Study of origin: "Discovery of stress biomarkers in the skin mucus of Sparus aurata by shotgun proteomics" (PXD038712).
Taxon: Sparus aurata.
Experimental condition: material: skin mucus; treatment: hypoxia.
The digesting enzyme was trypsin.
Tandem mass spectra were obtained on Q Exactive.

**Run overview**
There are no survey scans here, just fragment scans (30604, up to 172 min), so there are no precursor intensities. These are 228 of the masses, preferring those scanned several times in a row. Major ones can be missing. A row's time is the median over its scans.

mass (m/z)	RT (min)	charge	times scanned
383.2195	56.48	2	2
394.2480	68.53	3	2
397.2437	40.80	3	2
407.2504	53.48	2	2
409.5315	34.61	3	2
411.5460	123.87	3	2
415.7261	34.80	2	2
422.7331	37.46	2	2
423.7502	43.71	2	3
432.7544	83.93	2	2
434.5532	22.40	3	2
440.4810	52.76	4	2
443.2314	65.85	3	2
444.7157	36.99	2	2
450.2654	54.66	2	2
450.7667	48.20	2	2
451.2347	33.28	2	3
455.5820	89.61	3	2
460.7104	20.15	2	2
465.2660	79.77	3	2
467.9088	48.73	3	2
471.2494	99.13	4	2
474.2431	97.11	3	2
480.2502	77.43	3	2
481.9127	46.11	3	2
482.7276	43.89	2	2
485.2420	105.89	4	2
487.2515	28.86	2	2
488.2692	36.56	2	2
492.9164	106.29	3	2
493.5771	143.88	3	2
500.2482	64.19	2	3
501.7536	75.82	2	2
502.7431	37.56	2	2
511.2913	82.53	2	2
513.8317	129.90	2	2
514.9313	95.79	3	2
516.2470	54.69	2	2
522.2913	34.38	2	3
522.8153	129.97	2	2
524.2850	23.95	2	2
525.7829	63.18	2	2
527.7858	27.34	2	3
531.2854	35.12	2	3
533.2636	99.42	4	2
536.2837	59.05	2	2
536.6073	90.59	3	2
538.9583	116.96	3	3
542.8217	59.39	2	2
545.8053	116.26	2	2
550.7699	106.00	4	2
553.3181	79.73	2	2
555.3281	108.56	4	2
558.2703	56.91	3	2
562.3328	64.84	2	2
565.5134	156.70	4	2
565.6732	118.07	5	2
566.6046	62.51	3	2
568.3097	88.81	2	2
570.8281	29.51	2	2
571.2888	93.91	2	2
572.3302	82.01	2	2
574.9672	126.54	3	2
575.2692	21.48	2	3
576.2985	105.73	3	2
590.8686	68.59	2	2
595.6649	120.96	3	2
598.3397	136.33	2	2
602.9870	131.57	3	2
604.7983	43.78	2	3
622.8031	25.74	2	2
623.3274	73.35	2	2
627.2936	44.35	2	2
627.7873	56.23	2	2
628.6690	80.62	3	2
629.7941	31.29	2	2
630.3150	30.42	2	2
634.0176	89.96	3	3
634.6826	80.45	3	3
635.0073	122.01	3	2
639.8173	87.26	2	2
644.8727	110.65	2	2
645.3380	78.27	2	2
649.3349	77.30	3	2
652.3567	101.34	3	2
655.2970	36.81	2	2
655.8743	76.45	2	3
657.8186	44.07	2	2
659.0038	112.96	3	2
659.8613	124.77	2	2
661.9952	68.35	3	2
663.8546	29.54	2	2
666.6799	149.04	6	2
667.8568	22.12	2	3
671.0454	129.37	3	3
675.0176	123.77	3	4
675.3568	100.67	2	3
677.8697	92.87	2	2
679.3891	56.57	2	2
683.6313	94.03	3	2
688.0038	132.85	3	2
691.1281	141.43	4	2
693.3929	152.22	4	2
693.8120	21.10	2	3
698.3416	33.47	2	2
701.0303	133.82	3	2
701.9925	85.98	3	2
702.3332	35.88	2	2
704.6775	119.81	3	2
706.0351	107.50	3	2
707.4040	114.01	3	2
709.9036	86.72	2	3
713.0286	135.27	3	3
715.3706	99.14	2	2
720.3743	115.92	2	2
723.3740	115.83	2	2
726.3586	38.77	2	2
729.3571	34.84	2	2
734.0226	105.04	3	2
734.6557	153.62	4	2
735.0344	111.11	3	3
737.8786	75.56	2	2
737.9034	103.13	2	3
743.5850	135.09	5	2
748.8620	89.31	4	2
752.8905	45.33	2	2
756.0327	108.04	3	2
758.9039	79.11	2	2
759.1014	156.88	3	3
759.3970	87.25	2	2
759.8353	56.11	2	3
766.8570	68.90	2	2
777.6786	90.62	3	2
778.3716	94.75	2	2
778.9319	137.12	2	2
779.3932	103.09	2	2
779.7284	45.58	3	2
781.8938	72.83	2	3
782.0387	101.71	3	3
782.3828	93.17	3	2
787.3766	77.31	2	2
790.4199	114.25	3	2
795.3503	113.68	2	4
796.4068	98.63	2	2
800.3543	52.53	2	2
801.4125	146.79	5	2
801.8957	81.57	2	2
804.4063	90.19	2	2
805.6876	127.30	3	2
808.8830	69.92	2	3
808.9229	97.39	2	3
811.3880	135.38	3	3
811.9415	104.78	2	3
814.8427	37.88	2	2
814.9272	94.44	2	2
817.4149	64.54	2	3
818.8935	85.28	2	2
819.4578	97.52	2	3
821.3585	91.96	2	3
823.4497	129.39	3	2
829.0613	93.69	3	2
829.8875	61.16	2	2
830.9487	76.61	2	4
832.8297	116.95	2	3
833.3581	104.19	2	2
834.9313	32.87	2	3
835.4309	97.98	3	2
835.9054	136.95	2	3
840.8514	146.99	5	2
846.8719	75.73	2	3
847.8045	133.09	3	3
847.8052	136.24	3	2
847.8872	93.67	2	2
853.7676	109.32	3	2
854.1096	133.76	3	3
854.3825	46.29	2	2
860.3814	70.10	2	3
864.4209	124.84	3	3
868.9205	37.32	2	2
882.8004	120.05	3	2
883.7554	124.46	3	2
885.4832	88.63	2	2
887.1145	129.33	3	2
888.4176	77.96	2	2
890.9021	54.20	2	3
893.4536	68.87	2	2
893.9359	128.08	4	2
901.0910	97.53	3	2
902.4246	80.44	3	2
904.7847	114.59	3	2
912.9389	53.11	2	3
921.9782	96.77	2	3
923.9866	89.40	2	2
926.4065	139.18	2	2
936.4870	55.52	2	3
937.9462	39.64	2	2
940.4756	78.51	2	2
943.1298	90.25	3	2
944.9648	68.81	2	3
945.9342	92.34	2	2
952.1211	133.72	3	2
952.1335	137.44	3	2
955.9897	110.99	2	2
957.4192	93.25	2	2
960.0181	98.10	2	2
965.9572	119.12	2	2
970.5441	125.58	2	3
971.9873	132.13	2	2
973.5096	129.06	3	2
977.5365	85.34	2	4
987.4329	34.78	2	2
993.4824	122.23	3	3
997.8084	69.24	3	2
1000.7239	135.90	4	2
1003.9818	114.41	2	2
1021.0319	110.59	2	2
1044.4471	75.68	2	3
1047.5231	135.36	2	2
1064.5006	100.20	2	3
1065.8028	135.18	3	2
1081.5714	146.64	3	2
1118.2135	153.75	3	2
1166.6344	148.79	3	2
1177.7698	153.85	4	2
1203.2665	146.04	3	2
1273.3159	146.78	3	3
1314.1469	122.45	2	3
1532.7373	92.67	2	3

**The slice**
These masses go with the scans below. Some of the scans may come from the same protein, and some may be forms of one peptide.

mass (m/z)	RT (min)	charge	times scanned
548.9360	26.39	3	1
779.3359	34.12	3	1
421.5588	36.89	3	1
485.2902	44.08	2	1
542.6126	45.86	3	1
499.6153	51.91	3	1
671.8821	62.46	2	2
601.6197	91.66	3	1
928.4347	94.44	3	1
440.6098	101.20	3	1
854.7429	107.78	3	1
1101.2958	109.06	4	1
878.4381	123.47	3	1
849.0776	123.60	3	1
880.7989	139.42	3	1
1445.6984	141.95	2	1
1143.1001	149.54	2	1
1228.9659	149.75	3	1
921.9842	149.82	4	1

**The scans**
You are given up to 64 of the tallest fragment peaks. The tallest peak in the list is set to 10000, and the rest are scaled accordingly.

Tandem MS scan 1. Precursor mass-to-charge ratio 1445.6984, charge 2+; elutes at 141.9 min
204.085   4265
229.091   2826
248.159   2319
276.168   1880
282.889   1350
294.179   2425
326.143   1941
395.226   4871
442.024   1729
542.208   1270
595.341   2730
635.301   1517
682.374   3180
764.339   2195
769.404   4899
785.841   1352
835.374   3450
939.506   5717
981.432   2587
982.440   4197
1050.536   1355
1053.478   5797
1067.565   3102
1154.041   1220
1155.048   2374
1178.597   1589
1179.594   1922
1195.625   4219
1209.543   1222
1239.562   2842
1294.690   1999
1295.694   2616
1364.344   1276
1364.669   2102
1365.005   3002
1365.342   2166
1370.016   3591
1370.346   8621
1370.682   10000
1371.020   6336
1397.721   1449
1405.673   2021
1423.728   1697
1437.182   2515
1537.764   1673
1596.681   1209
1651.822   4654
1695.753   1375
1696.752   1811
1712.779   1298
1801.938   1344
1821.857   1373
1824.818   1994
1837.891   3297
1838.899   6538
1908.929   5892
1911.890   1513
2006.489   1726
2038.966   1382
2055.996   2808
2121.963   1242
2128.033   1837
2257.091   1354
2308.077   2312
Sequences that fit:
* FKTEEEAFAWNNEVQQGLSSSIFTK [very strong]
Assignments: 248.16 y2+ | 395.23 y3+ | 595.34 y5+ | 682.37 y6+ | 769.40 y7+ | 939.51 y9+ | 1067.57 y10+ | 1195.63 y11+ | 1294.69 y12+ | 1423.73 y13+ | 1537.76 y14+ | 1651.82 y15+ | 1837.89 y16+ | 1908.93 y17+ | 2056.00 y18+ | 276.17 b2+ | 635.30 b5+ | 764.34 b6+ | 835.37 b7+ | 982.44 b8+ | 1053.48 b9+ | 1239.56 b10+ | 1596.68 b13+ | 1695.75 b14+ | 2121.96 b18+ | 1050.54 y10-NH3+ | 1178.60 y11-NH3+ | 2038.97 y18-NH3+ | 1437.18 prec-NH3++ | 229.09 int NN | 1179.59 y11-NH3+ M+1 | 1295.69 y12+ M+1 | 1696.75 b14+ M+1 | 1838.90 y16+ M+1

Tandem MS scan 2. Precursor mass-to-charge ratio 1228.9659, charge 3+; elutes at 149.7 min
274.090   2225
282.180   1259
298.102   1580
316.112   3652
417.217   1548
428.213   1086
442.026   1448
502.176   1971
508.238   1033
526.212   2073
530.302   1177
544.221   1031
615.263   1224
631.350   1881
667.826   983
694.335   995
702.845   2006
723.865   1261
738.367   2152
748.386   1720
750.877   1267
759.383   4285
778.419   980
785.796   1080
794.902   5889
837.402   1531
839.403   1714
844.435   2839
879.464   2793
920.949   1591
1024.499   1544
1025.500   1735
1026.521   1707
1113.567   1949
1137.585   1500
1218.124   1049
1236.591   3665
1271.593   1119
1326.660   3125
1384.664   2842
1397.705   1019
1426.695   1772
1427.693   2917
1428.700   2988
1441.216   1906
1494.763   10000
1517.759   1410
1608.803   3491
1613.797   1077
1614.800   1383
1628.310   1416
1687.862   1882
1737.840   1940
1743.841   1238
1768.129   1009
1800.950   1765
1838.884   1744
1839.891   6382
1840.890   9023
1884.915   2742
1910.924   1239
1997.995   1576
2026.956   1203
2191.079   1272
Sequences that fit:
* IGNSLQDHGVTNPLAAVIFENPAVNSFTFTLQNR [very strong]
Assignments: 417.22 y3+ | 530.30 y4+ | 631.35 y5+ | 778.42 y6+ | 879.46 y7+ | 1026.52 y8+ | 1113.57 y9+ | 1326.66 y11+ | 1397.71 y12+ | 1494.76 y13+ | 1608.80 y14+ | 1737.84 y15+ | 1884.92 y16+ | 1998.00 y17+ | 1236.59 b12+ | 723.87 b14++ | 1517.76 b15+ | 759.38 b15++ | 794.90 b16++ | 1687.86 b17+ | 844.44 b17++ | 1800.95 b18+ | 2191.08 b21+ | 1428.70 b14-H2O+ | 750.88 b15-NH3++ | 282.18 int PLA

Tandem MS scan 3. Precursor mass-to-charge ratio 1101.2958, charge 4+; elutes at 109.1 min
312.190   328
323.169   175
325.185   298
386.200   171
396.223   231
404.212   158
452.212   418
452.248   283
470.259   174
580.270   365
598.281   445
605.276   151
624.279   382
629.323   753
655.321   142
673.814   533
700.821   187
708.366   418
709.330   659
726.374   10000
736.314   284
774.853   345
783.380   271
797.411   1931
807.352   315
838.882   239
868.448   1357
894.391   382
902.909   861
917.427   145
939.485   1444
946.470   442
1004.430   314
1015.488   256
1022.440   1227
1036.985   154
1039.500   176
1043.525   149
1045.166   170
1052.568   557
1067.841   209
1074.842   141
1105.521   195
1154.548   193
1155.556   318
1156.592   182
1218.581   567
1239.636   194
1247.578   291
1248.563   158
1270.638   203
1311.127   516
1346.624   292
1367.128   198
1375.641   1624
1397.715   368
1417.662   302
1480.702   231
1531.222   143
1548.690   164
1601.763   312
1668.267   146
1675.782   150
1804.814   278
Sequences that fit: unassigned

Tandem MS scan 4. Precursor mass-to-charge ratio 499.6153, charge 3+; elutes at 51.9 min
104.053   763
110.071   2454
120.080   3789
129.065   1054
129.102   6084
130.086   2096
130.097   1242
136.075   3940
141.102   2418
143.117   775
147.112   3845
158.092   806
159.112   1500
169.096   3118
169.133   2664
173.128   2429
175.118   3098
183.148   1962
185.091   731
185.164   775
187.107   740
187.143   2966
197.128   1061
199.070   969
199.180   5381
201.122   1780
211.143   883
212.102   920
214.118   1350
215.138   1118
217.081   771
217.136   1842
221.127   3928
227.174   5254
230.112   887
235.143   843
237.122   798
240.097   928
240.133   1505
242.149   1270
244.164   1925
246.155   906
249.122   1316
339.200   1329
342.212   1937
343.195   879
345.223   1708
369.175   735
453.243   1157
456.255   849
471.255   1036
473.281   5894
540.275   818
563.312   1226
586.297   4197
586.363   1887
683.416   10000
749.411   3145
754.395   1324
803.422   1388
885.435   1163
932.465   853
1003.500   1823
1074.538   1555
Sequences that fit:
* LLVPAAEGEDNLKK [very strong]
Assignments: 147.11 y1+ | 803.42 y7+ | 932.47 y8+ | 1003.50 y9+ | 1074.54 y10+ | 586.30 y11++ | 227.17 b2+ | 129.10 y1-H2O+ | 130.09 y1-NH3+ | 199.18 a2+ | 240.13 int PAA | 339.20 int VPAA | 369.18 int PAAE
Probably mixed in: QTLQSEQPLQVAR (3+), giving 175.12 y1+ | 230.11 b2+ | 246.16 y2+ | 343.20 b3+ | 345.22 y3+ | 471.26 b4+ | 473.28 y4+ | 586.36 y5+ | 683.42 y6+

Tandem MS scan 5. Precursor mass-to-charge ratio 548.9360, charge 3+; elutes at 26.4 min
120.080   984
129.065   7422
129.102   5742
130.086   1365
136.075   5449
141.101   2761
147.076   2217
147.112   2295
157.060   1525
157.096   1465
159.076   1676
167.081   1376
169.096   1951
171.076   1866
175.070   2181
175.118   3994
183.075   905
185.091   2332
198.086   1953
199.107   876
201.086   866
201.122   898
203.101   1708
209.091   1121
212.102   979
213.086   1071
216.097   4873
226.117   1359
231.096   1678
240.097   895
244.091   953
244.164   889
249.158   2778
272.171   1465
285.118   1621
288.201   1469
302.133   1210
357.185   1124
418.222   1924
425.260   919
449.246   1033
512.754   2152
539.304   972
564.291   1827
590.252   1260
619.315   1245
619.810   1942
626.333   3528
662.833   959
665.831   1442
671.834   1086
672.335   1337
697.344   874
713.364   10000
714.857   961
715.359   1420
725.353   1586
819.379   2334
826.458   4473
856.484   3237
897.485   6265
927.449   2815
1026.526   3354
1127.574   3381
Sequences that fit:
* GASSSQTEALSSNHLR [very strong]
Assignments: 175.12 y1+ | 288.20 y2+ | 425.26 y3+ | 539.30 y4+ | 626.33 y5+ | 713.36 y6+ | 357.19 y6++ | 897.49 y8+ | 449.25 y8++ | 1026.53 y9+ | 1127.57 y10+ | 564.29 y10++ | 671.83 y12++ | 129.07 b2+ | 216.10 b3+ | 619.32 y11-H2O++ | 619.81 y11-NH3++ | 662.83 y12-H2O++ | 198.09 b3-H2O+ | 285.12 b4-H2O+ | 147.08 int SS-CO | 157.06 int SS-H2O | 159.08 int AS | 175.07 int SS | 183.08 int EA-H2O | 201.09 int EA | 201.12 int LS | 203.10 int TE-CO | 213.09 int TE-H2O | 231.10 int TE | 302.13 int TEA | 672.34 y12++ M+1

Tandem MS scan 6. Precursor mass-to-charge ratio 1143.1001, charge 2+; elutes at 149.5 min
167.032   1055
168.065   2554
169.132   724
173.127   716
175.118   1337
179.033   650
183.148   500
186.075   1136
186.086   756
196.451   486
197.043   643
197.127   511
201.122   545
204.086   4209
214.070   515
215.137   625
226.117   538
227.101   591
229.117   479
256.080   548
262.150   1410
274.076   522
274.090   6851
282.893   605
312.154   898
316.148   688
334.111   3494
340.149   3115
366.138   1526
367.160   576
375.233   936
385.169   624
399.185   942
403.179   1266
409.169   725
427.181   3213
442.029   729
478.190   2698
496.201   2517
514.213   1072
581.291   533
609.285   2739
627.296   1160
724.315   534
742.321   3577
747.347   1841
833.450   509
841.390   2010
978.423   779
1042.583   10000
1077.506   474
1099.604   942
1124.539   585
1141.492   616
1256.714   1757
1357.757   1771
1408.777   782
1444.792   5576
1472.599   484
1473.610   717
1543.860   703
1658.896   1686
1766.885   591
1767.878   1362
Sequences that fit:
* (-17.03)-QDLSSLDVSTLTPLSQEIISR [very strong]
Assignments: 175.12 y1+ | 262.15 y2+ | 375.23 y3+ | 1042.58 y9+ | 1256.71 y11+ | 1357.76 y12+ | 1444.79 y13+ | 1543.86 y14+ | 1658.90 y15+ | 340.15 b3+ | 427.18 b4+ | 514.21 b5+ | 627.30 b6+ | 742.32 b7+ | 841.39 b8+ | 409.17 b4-H2O+ | 496.20 b5-H2O+ | 609.29 b6-H2O+ | 724.32 b7-H2O+ | 1124.54 b11-H2O+ | 312.15 a3+ | 399.19 a4+ | 173.13 int LS-CO | 197.13 int TL-H2O | 201.12 int LS | 215.14 int TL | 229.12 int DL | 316.15 int DLS | 403.18 int DLSS

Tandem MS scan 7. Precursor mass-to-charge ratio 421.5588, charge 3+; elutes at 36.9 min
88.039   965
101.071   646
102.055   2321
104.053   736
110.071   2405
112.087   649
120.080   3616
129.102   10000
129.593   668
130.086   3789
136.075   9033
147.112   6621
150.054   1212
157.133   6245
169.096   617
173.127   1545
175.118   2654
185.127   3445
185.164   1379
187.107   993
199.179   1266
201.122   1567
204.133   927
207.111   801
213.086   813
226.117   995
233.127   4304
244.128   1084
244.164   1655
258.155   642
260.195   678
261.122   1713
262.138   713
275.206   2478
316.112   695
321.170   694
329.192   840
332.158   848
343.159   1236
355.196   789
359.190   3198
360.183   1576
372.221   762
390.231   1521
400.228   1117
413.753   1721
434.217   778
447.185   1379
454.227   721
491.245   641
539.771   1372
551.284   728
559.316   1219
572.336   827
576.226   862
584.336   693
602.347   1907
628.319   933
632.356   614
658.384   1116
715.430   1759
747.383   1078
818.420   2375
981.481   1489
Sequences that fit:
* LAPYADEIDKK [very strong]
Assignments: 147.11 y1+ | 275.21 y2+ | 390.23 y3+ | 632.36 y5+ | 747.38 y6+ | 818.42 y7+ | 981.48 y8+ | 491.25 y8++ | 539.77 y9++ | 360.18 y9+++ | 185.13 b2+ | 129.10 y1-H2O+ | 130.09 y1-NH3+ | 129.59 y2-NH3++ | 372.22 y3-H2O+ | 187.11 y3-NH3++ | 157.13 a2+ | 316.11 int ADE | 332.16 int APY | 447.19 int PYAD | 576.23 int PYADE | 88.04 imm D | 102.06 imm E | 136.08 imm Y

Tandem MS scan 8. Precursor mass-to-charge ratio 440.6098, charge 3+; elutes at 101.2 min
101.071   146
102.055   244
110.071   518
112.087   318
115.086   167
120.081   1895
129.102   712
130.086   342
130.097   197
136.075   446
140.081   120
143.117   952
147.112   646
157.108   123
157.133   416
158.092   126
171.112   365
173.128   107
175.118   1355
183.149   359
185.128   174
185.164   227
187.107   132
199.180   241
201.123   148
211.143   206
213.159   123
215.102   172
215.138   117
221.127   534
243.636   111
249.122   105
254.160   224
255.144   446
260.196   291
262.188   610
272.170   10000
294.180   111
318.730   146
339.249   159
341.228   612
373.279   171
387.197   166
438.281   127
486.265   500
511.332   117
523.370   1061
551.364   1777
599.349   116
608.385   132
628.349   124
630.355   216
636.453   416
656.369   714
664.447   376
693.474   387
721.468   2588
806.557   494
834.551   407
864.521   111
Sequences that fit:
* AIRPILGIVDPR [very strong]
Assignments: 175.12 y1+ | 272.17 y2+ | 387.20 y3+ | 486.27 y4+ | 243.64 y4++ | 599.35 y5+ | 656.37 y6+ | 185.13 b2+ | 341.23 b3+ | 438.28 b4+ | 551.36 b5+ | 664.45 b6+ | 721.47 b7+ | 834.55 b8+ | 157.11 y1-H2O+ | 158.09 y1-NH3+ | 254.16 y2-H2O+ | 255.14 y2-NH3+ | 864.52 y8-H2O+ | 157.13 a2+ | 523.37 a5+ | 636.45 a6+ | 693.47 a7+ | 806.56 a8+ | 143.12 int LG-CO | 171.11 int LG | 183.15 int PI-CO | 185.16 int IV-CO | 187.11 int VD-CO | 211.14 int PI | 213.16 int IV | 215.10 int VD | 112.09 imm R-NH3

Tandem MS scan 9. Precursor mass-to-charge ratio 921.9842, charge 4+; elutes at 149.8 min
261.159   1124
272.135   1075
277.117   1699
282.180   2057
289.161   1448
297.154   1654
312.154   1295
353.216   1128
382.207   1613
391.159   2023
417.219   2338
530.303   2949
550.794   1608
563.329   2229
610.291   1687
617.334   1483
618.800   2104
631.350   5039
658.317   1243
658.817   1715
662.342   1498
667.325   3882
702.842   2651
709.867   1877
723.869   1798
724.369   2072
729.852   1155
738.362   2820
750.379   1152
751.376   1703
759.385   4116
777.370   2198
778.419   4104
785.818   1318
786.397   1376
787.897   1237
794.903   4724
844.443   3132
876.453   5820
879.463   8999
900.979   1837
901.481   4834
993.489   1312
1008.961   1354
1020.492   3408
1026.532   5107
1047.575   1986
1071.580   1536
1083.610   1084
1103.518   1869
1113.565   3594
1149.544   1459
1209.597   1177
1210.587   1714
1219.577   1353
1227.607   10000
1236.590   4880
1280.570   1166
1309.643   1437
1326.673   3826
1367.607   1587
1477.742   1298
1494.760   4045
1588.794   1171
The same neutral mass as scan 2, at another charge and at about the same time. Shared peaks include that scan's y4+, y5+, y6+, y7+, y8+, y9+, y11+ and y13+.
Sequences that fit:
* IGNSLQDHGVTNPLAAVIFENPAVNSFTFTLQNR [strong]
Assignments: 289.16 y2+ | 417.22 y3+ | 530.30 y4+ | 631.35 y5+ | 778.42 y6+ | 879.46 y7+ | 1026.53 y8+ | 1113.57 y9+ | 1227.61 y10+ | 1326.67 y11+ | 1494.76 y13+ | 1236.59 b12+ | 618.80 b12++ | 667.33 b13++ | 723.87 b14++ | 759.39 b15++ | 1588.79 b16+ | 794.90 b16++ | 844.44 b17++ | 900.98 b18++ | 272.14 y2-NH3+ | 1209.60 y10-H2O+ | 1210.59 y10-NH3+ | 1309.64 y11-NH3+ | 1477.74 y13-NH3+ | 610.29 b12-NH3++ | 658.32 b13-H2O++ | 658.82 b13-NH3++ | 750.38 b15-H2O++ | 786.40 b16-NH3++ | 261.16 int IF | 277.12 int FE | 282.18 int PLA | 353.22 int PLAA | 382.21 int NPAV | 391.16 int FEN | 724.37 b14++ M+1

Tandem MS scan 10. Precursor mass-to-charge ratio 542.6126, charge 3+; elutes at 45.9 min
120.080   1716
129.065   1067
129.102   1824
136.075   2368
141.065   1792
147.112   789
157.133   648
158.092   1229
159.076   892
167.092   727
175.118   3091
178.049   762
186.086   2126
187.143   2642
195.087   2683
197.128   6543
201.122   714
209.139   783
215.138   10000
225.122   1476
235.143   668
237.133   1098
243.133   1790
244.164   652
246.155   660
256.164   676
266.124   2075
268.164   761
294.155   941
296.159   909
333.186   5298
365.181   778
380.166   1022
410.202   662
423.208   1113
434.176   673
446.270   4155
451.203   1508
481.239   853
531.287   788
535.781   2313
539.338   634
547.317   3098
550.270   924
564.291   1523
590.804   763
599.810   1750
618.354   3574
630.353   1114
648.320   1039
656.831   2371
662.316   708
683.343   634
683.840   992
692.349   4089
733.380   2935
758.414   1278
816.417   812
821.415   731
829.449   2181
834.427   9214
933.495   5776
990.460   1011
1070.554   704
Sequences that fit:
* LEQQYWLYQLNK [weak]
Assignments: 147.11 y1+ | 333.19 y5++ | 564.29 y8++ | 692.35 y10++ | 243.13 b2+ | 662.32 b5+ | 129.10 y1-H2O+ | 683.84 y10-NH3++ | 225.12 b2-H2O+ | 481.24 b4-H2O+ | 215.14 a2+ | 136.08 imm Y

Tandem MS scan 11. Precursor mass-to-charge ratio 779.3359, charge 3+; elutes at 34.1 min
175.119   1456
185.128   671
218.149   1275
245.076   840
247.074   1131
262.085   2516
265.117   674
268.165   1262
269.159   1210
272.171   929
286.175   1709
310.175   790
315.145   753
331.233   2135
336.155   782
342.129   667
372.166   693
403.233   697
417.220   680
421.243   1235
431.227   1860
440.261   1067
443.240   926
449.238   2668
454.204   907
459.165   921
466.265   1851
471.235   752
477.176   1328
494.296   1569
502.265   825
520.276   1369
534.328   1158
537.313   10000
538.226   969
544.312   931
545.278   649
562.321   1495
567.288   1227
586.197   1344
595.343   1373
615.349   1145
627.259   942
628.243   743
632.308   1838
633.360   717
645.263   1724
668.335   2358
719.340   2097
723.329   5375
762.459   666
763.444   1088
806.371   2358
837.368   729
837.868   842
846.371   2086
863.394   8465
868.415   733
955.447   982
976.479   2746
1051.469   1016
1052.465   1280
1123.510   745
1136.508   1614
Sequences that fit:
* TC(+57.02)TNPAPDGGGATC(+57.02)LGSSSQNQR [very strong]
Assignments: 175.12 y1+ | 417.22 y3+ | 545.28 y4+ | 632.31 y5+ | 719.34 y6+ | 806.37 y7+ | 863.39 y8+ | 976.48 y9+ | 1136.51 y10+ | 846.37 y17++ | 262.09 b2+ | 477.18 b4+ | 645.26 b6+ | 837.37 y17-H2O++ | 459.17 b4-H2O+ | 627.26 b6-H2O+ | 628.24 b6-NH3+ | 837.87 y17-H2O++ M+1

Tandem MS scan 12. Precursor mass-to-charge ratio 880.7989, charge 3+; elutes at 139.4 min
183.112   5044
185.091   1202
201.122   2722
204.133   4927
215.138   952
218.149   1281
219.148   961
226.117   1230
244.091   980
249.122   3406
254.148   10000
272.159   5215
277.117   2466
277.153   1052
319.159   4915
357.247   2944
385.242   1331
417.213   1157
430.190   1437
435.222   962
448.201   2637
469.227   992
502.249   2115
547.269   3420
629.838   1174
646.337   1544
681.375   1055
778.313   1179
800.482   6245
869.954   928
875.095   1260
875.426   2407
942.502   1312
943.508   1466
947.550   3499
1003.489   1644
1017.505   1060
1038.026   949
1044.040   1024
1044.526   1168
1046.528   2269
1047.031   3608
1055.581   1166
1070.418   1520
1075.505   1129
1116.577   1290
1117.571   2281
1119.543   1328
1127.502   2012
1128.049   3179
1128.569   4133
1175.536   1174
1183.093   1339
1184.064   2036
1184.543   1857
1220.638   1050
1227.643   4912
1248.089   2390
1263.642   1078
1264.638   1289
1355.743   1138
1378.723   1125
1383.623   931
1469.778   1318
Sequences that fit:
* RVHTQGPPEIFSDTQFPSLLATAK [weak]
Assignments: 218.15 y2+ | 800.48 y8+ | 947.55 y9+ | 1378.72 y13+ | 201.12 y2-NH3+

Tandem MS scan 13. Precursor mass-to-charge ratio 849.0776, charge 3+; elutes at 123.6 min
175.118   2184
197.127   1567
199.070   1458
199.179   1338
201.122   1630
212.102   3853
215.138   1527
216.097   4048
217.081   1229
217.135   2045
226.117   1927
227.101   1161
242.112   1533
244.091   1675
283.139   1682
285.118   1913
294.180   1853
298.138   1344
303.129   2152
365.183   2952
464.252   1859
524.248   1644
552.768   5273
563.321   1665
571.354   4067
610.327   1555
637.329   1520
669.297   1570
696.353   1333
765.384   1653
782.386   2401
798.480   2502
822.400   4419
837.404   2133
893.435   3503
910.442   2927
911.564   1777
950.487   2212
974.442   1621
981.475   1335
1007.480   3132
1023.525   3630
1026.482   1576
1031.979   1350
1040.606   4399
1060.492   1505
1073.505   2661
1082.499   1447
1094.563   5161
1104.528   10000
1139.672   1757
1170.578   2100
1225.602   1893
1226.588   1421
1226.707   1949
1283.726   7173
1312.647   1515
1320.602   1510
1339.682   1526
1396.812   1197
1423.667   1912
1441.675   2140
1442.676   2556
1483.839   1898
Sequences that fit:
* LMTGEHIGALAMSEPNAGSDVVSMK [very strong]
Assignments: 365.18 y3+ | 464.25 y4+ | 563.32 y5+ | 765.38 y7+ | 822.40 y8+ | 893.44 y9+ | 1007.48 y10+ | 1104.53 y11+ | 552.77 y11++ | 1320.60 y13+ | 669.30 b6+ | 782.39 b7+ | 910.44 b9+ | 1023.53 b10+ | 1094.56 b11+ | 1225.60 b12+ | 1312.65 b13+ | 1441.68 b14+ | 1423.67 b14-H2O+ | 1082.50 b22-NH3++ | 217.14 a2+ | 199.07 int SE-H2O | 212.10 int PN | 216.10 int AGS | 217.08 int SE | 227.10 int EP | 283.14 int PNA | 1442.68 b14+ M+1

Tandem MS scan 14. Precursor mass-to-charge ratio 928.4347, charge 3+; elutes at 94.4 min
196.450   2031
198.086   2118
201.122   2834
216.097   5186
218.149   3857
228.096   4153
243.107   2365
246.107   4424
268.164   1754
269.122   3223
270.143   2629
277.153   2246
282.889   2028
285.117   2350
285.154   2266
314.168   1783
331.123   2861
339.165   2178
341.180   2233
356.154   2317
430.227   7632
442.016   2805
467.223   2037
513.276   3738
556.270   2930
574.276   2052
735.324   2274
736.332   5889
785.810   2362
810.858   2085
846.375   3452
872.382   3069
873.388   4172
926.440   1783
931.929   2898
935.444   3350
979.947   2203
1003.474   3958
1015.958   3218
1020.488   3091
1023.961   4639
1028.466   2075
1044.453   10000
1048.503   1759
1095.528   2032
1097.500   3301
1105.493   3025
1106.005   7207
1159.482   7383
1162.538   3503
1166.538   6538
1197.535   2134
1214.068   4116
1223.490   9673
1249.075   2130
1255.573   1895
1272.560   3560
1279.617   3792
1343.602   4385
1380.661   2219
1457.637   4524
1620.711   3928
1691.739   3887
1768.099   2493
Sequences that fit:
* ASQSSLYANGIAYNAIDGNHANNFDR [strong]
Assignments: 736.33 y6+ | 873.39 y7+ | 1044.45 y9+ | 1159.48 y10+ | 1272.56 y11+ | 1343.60 y12+ | 1457.64 y13+ | 1620.71 y14+ | 810.86 y14++ | 1691.74 y15+ | 846.38 y15++ | 1023.96 y19++ | 1105.49 y20++ | 1249.08 y23++ | 574.28 b6+ | 979.95 y18-NH3++ | 269.12 b3-H2O+ | 356.15 b4-H2O+ | 556.27 b6-H2O+ | 1015.96 b20-NH3++ | 243.11 int ANG | 285.15 int NGI

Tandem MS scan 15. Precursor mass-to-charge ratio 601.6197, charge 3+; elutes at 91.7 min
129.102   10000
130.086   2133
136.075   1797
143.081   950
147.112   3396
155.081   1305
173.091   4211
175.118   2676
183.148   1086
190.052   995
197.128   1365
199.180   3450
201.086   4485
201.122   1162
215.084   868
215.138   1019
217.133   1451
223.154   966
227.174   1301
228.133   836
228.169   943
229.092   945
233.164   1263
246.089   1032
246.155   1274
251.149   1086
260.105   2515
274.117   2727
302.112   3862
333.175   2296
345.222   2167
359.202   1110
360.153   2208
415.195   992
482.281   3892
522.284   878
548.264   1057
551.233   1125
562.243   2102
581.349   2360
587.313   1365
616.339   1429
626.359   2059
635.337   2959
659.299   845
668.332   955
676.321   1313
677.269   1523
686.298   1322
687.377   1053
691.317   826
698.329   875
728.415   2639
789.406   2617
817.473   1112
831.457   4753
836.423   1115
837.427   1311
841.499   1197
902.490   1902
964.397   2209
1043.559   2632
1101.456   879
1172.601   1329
Sequences that fit:
* AEMNNAESDLFVHGLR [very strong]
Assignments: 175.12 y1+ | 345.22 y3+ | 482.28 y4+ | 581.35 y5+ | 728.42 y6+ | 841.50 y7+ | 1043.56 y9+ | 522.28 y9++ | 1172.60 y10+ | 201.09 b2+ | 173.09 a2+

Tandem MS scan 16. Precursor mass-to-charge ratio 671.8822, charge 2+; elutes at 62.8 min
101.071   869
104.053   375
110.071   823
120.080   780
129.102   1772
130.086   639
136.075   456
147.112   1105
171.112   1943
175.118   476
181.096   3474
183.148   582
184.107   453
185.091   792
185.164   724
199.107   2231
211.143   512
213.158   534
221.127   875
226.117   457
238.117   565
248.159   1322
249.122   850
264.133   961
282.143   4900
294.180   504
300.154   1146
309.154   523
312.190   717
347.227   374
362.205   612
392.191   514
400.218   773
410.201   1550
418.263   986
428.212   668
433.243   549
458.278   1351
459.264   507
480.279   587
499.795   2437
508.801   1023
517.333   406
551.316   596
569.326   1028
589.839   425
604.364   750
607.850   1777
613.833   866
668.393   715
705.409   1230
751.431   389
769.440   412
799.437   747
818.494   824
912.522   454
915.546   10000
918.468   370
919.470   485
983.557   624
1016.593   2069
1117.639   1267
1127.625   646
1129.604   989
Sequences that fit:
* GAPTTPLTSVAVTK [very strong]
Assignments: 147.11 y1+ | 248.16 y2+ | 347.23 y3+ | 418.26 y4+ | 517.33 y5+ | 604.36 y6+ | 705.41 y7+ | 818.49 y8+ | 915.55 y9+ | 458.28 y9++ | 1016.59 y10+ | 508.80 y10++ | 1117.64 y11+ | 607.85 y12++ | 226.12 b3+ | 428.21 b5+ | 129.10 y1-H2O+ | 130.09 y1-NH3+ | 499.80 y10-H2O++ | 309.15 b4-H2O+ | 410.20 b5-H2O+ | 101.07 a2+ | 400.22 a5+ | 171.11 int VA | 181.10 int PT-H2O | 183.15 int PL-CO | 199.11 int PT | 211.14 int PL | 282.14 int PTT-H2O | 294.18 int TPL-H2O | 300.15 int PTT | 312.19 int TPL | 569.33 int PLTSVA

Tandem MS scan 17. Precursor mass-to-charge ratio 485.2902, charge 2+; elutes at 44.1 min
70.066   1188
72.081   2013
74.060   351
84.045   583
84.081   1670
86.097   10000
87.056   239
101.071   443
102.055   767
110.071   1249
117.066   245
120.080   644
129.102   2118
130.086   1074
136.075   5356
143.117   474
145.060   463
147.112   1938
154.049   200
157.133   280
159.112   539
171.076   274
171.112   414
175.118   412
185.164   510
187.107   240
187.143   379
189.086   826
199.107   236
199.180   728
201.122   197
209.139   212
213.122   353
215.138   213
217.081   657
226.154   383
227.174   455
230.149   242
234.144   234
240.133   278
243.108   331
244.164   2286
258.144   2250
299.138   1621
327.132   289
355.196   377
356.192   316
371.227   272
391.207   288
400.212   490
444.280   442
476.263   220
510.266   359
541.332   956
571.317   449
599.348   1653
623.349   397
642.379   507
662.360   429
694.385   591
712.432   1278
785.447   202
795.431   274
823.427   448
Sequences that fit:
* SGLLINQPK [very strong]
Assignments: 147.11 y1+ | 244.16 y2+ | 599.35 y5+ | 712.43 y6+ | 145.06 b2+ | 258.14 b3+ | 371.23 b4+ | 129.10 y1-H2O+ | 130.09 y1-NH3+ | 226.15 y2-H2O+ | 355.20 y3-NH3+ | 240.13 b3-H2O+ | 117.07 a2+ | 230.15 a3+ | 143.12 int GL-CO | 171.11 int GL | 199.18 int LL-CO | 227.17 int LL | 243.11 int NQ | 356.19 int INQ | 70.07 imm P | 84.05 imm Q-NH3 | 84.08 imm K-NH3 | 86.10 imm L/I | 87.06 imm N | 101.07 imm Q

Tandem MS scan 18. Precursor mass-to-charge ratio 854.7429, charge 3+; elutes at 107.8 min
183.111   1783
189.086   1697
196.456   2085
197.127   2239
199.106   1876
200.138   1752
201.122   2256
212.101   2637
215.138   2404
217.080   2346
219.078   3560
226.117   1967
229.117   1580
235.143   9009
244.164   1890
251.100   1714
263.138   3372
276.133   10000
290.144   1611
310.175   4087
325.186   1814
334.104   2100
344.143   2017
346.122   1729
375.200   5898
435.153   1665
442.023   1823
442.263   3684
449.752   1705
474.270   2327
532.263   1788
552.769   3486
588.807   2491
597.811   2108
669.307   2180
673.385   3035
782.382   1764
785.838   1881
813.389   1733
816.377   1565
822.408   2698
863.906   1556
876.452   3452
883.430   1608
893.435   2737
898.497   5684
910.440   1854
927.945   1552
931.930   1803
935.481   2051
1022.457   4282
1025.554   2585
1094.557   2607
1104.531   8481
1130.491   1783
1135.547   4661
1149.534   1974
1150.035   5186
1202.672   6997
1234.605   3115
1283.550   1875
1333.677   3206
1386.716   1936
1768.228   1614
Sequences that fit:
* LMTGEHIGALAM(+15.99)SEPNAGSDVVSMK at M+1 [strong]
Assignments: 893.44 y9+ | 1104.53 y11+ | 552.77 y11++ | 782.38 b7+ | 910.44 b9+ | 1094.56 b11+ | 1150.04 y23-H2O++

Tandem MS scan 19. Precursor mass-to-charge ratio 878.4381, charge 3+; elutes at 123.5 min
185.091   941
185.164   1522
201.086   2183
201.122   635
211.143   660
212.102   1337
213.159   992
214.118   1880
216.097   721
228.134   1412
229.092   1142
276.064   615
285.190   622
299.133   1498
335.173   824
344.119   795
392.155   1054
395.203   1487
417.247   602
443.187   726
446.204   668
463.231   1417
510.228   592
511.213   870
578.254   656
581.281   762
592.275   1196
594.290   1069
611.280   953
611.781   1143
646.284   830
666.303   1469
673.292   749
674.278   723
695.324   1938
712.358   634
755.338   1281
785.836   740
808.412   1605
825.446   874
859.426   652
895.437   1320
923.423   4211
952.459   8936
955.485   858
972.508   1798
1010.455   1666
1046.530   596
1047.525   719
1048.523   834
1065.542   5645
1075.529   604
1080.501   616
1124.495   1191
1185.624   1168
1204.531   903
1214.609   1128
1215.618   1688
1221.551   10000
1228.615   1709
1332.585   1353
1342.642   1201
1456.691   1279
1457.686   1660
Sequences that fit:
* LVGGNDVGIFVGGVQPNSPAYEQGMK [very strong]
Assignments: 335.17 y3+ | 463.23 y4+ | 592.28 y5+ | 755.34 y6+ | 923.42 y8+ | 1010.46 y9+ | 1124.50 y10+ | 1221.55 y11+ | 611.28 y11++ | 213.16 b2+ | 712.36 b8+ | 825.45 b9+ | 972.51 b10+ | 1185.62 b13+ | 446.20 y4-NH3+ | 1204.53 y11-NH3+ | 1332.59 y12-NH3+ | 666.30 y12-H2O++ | 952.46 y18-H2O++ | 695.32 b8-NH3+ | 808.41 b9-NH3+ | 955.49 b10-NH3+ | 185.16 a2+ | 185.09 int SP | 212.10 int PN | 214.12 int VGG | 228.13 int VQ | 229.09 int GGN | 299.13 int PNS | 344.12 int GGND | 417.25 int VGIF | 646.28 int PAYEQG | 611.78 y11++ M+1

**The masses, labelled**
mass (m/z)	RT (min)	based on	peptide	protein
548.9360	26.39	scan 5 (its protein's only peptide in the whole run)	GASSSQTEALSSNHLR	B30.2/SPRY domain-containing protein (A0A671YYP9) (rests on one peptide)
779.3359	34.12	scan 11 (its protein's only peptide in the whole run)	TC(+57.02)TNPAPDGGGATC(+57.02)LGSSSQNQR	C8A (rests on one peptide)
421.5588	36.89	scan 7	LAPYADEIDKK	IVD
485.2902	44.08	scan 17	SGLLINQPK	ALDH7A1
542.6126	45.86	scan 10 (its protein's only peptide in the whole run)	LEQQYWLYQLNK (only a guess)	sptbn4a, if the peptide is right (rests on one peptide)
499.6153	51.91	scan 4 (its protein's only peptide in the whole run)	LLVPAAEGEDNLKK	QKI, KH domain containing, RNA binding a (A0A671VB44) (rests on one peptide)
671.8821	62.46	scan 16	GAPTTPLTSVAVTK	ALDH7A1
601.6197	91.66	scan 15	AEMNNAESDLFVHGLR	ECHDC2
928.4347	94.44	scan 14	ASQSSLYANGIAYNAIDGNHANNFDR	F-lectin (A0A190KRF1)
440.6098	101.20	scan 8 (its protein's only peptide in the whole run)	AIRPILGIVDPR	ADHFE1 (rests on one peptide)
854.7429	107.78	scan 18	LMTGEHIGALAM(+15.99)SEPNAGSDVVSMK at M+1	IVD
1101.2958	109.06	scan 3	no label	-
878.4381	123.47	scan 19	LVGGNDVGIFVGGVQPNSPAYEQGMK	tjp3
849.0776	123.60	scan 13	LMTGEHIGALAMSEPNAGSDVVSMK	IVD
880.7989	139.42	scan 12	RVHTQGPPEIFSDTQFPSLLATAK (uncertain)	CDV3, if the peptide is right
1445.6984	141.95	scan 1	FKTEEEAFAWNNEVQQGLSSSIFTK	ALDH7A1
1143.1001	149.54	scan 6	(-17.03)-QDLSSLDVSTLTPLSQEIISR	EIF2S3B
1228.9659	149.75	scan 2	IGNSLQDHGVTNPLAAVIFENPAVNSFTFTLQNR	F-lectin (A0A190KRF1)
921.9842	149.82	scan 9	IGNSLQDHGVTNPLAAVIFENPAVNSFTFTLQNR	F-lectin (A0A190KRF1)

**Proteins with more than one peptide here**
- Scans 1, 16 and 17: 3 peptides of aldehyde dehydrogenase (NAD(+)) (ALDH7A1, A0A671URL5). These scans cover residues 21-29, 210-223 and 366-390 of its 467 residues.
- Scans 2, 9 and 14: 2 peptides of F-lectin (A0A190KRF1). These scans cover residues 105-138 and 179-204 of its 312 residues.
- Scans 7, 13 and 18: 2 peptides of Isovaleryl-CoA dehydrogenase, mitochondrial (IVD, A0A671YL62). These scans cover residues 57-67 and 149-173 of its 450 residues.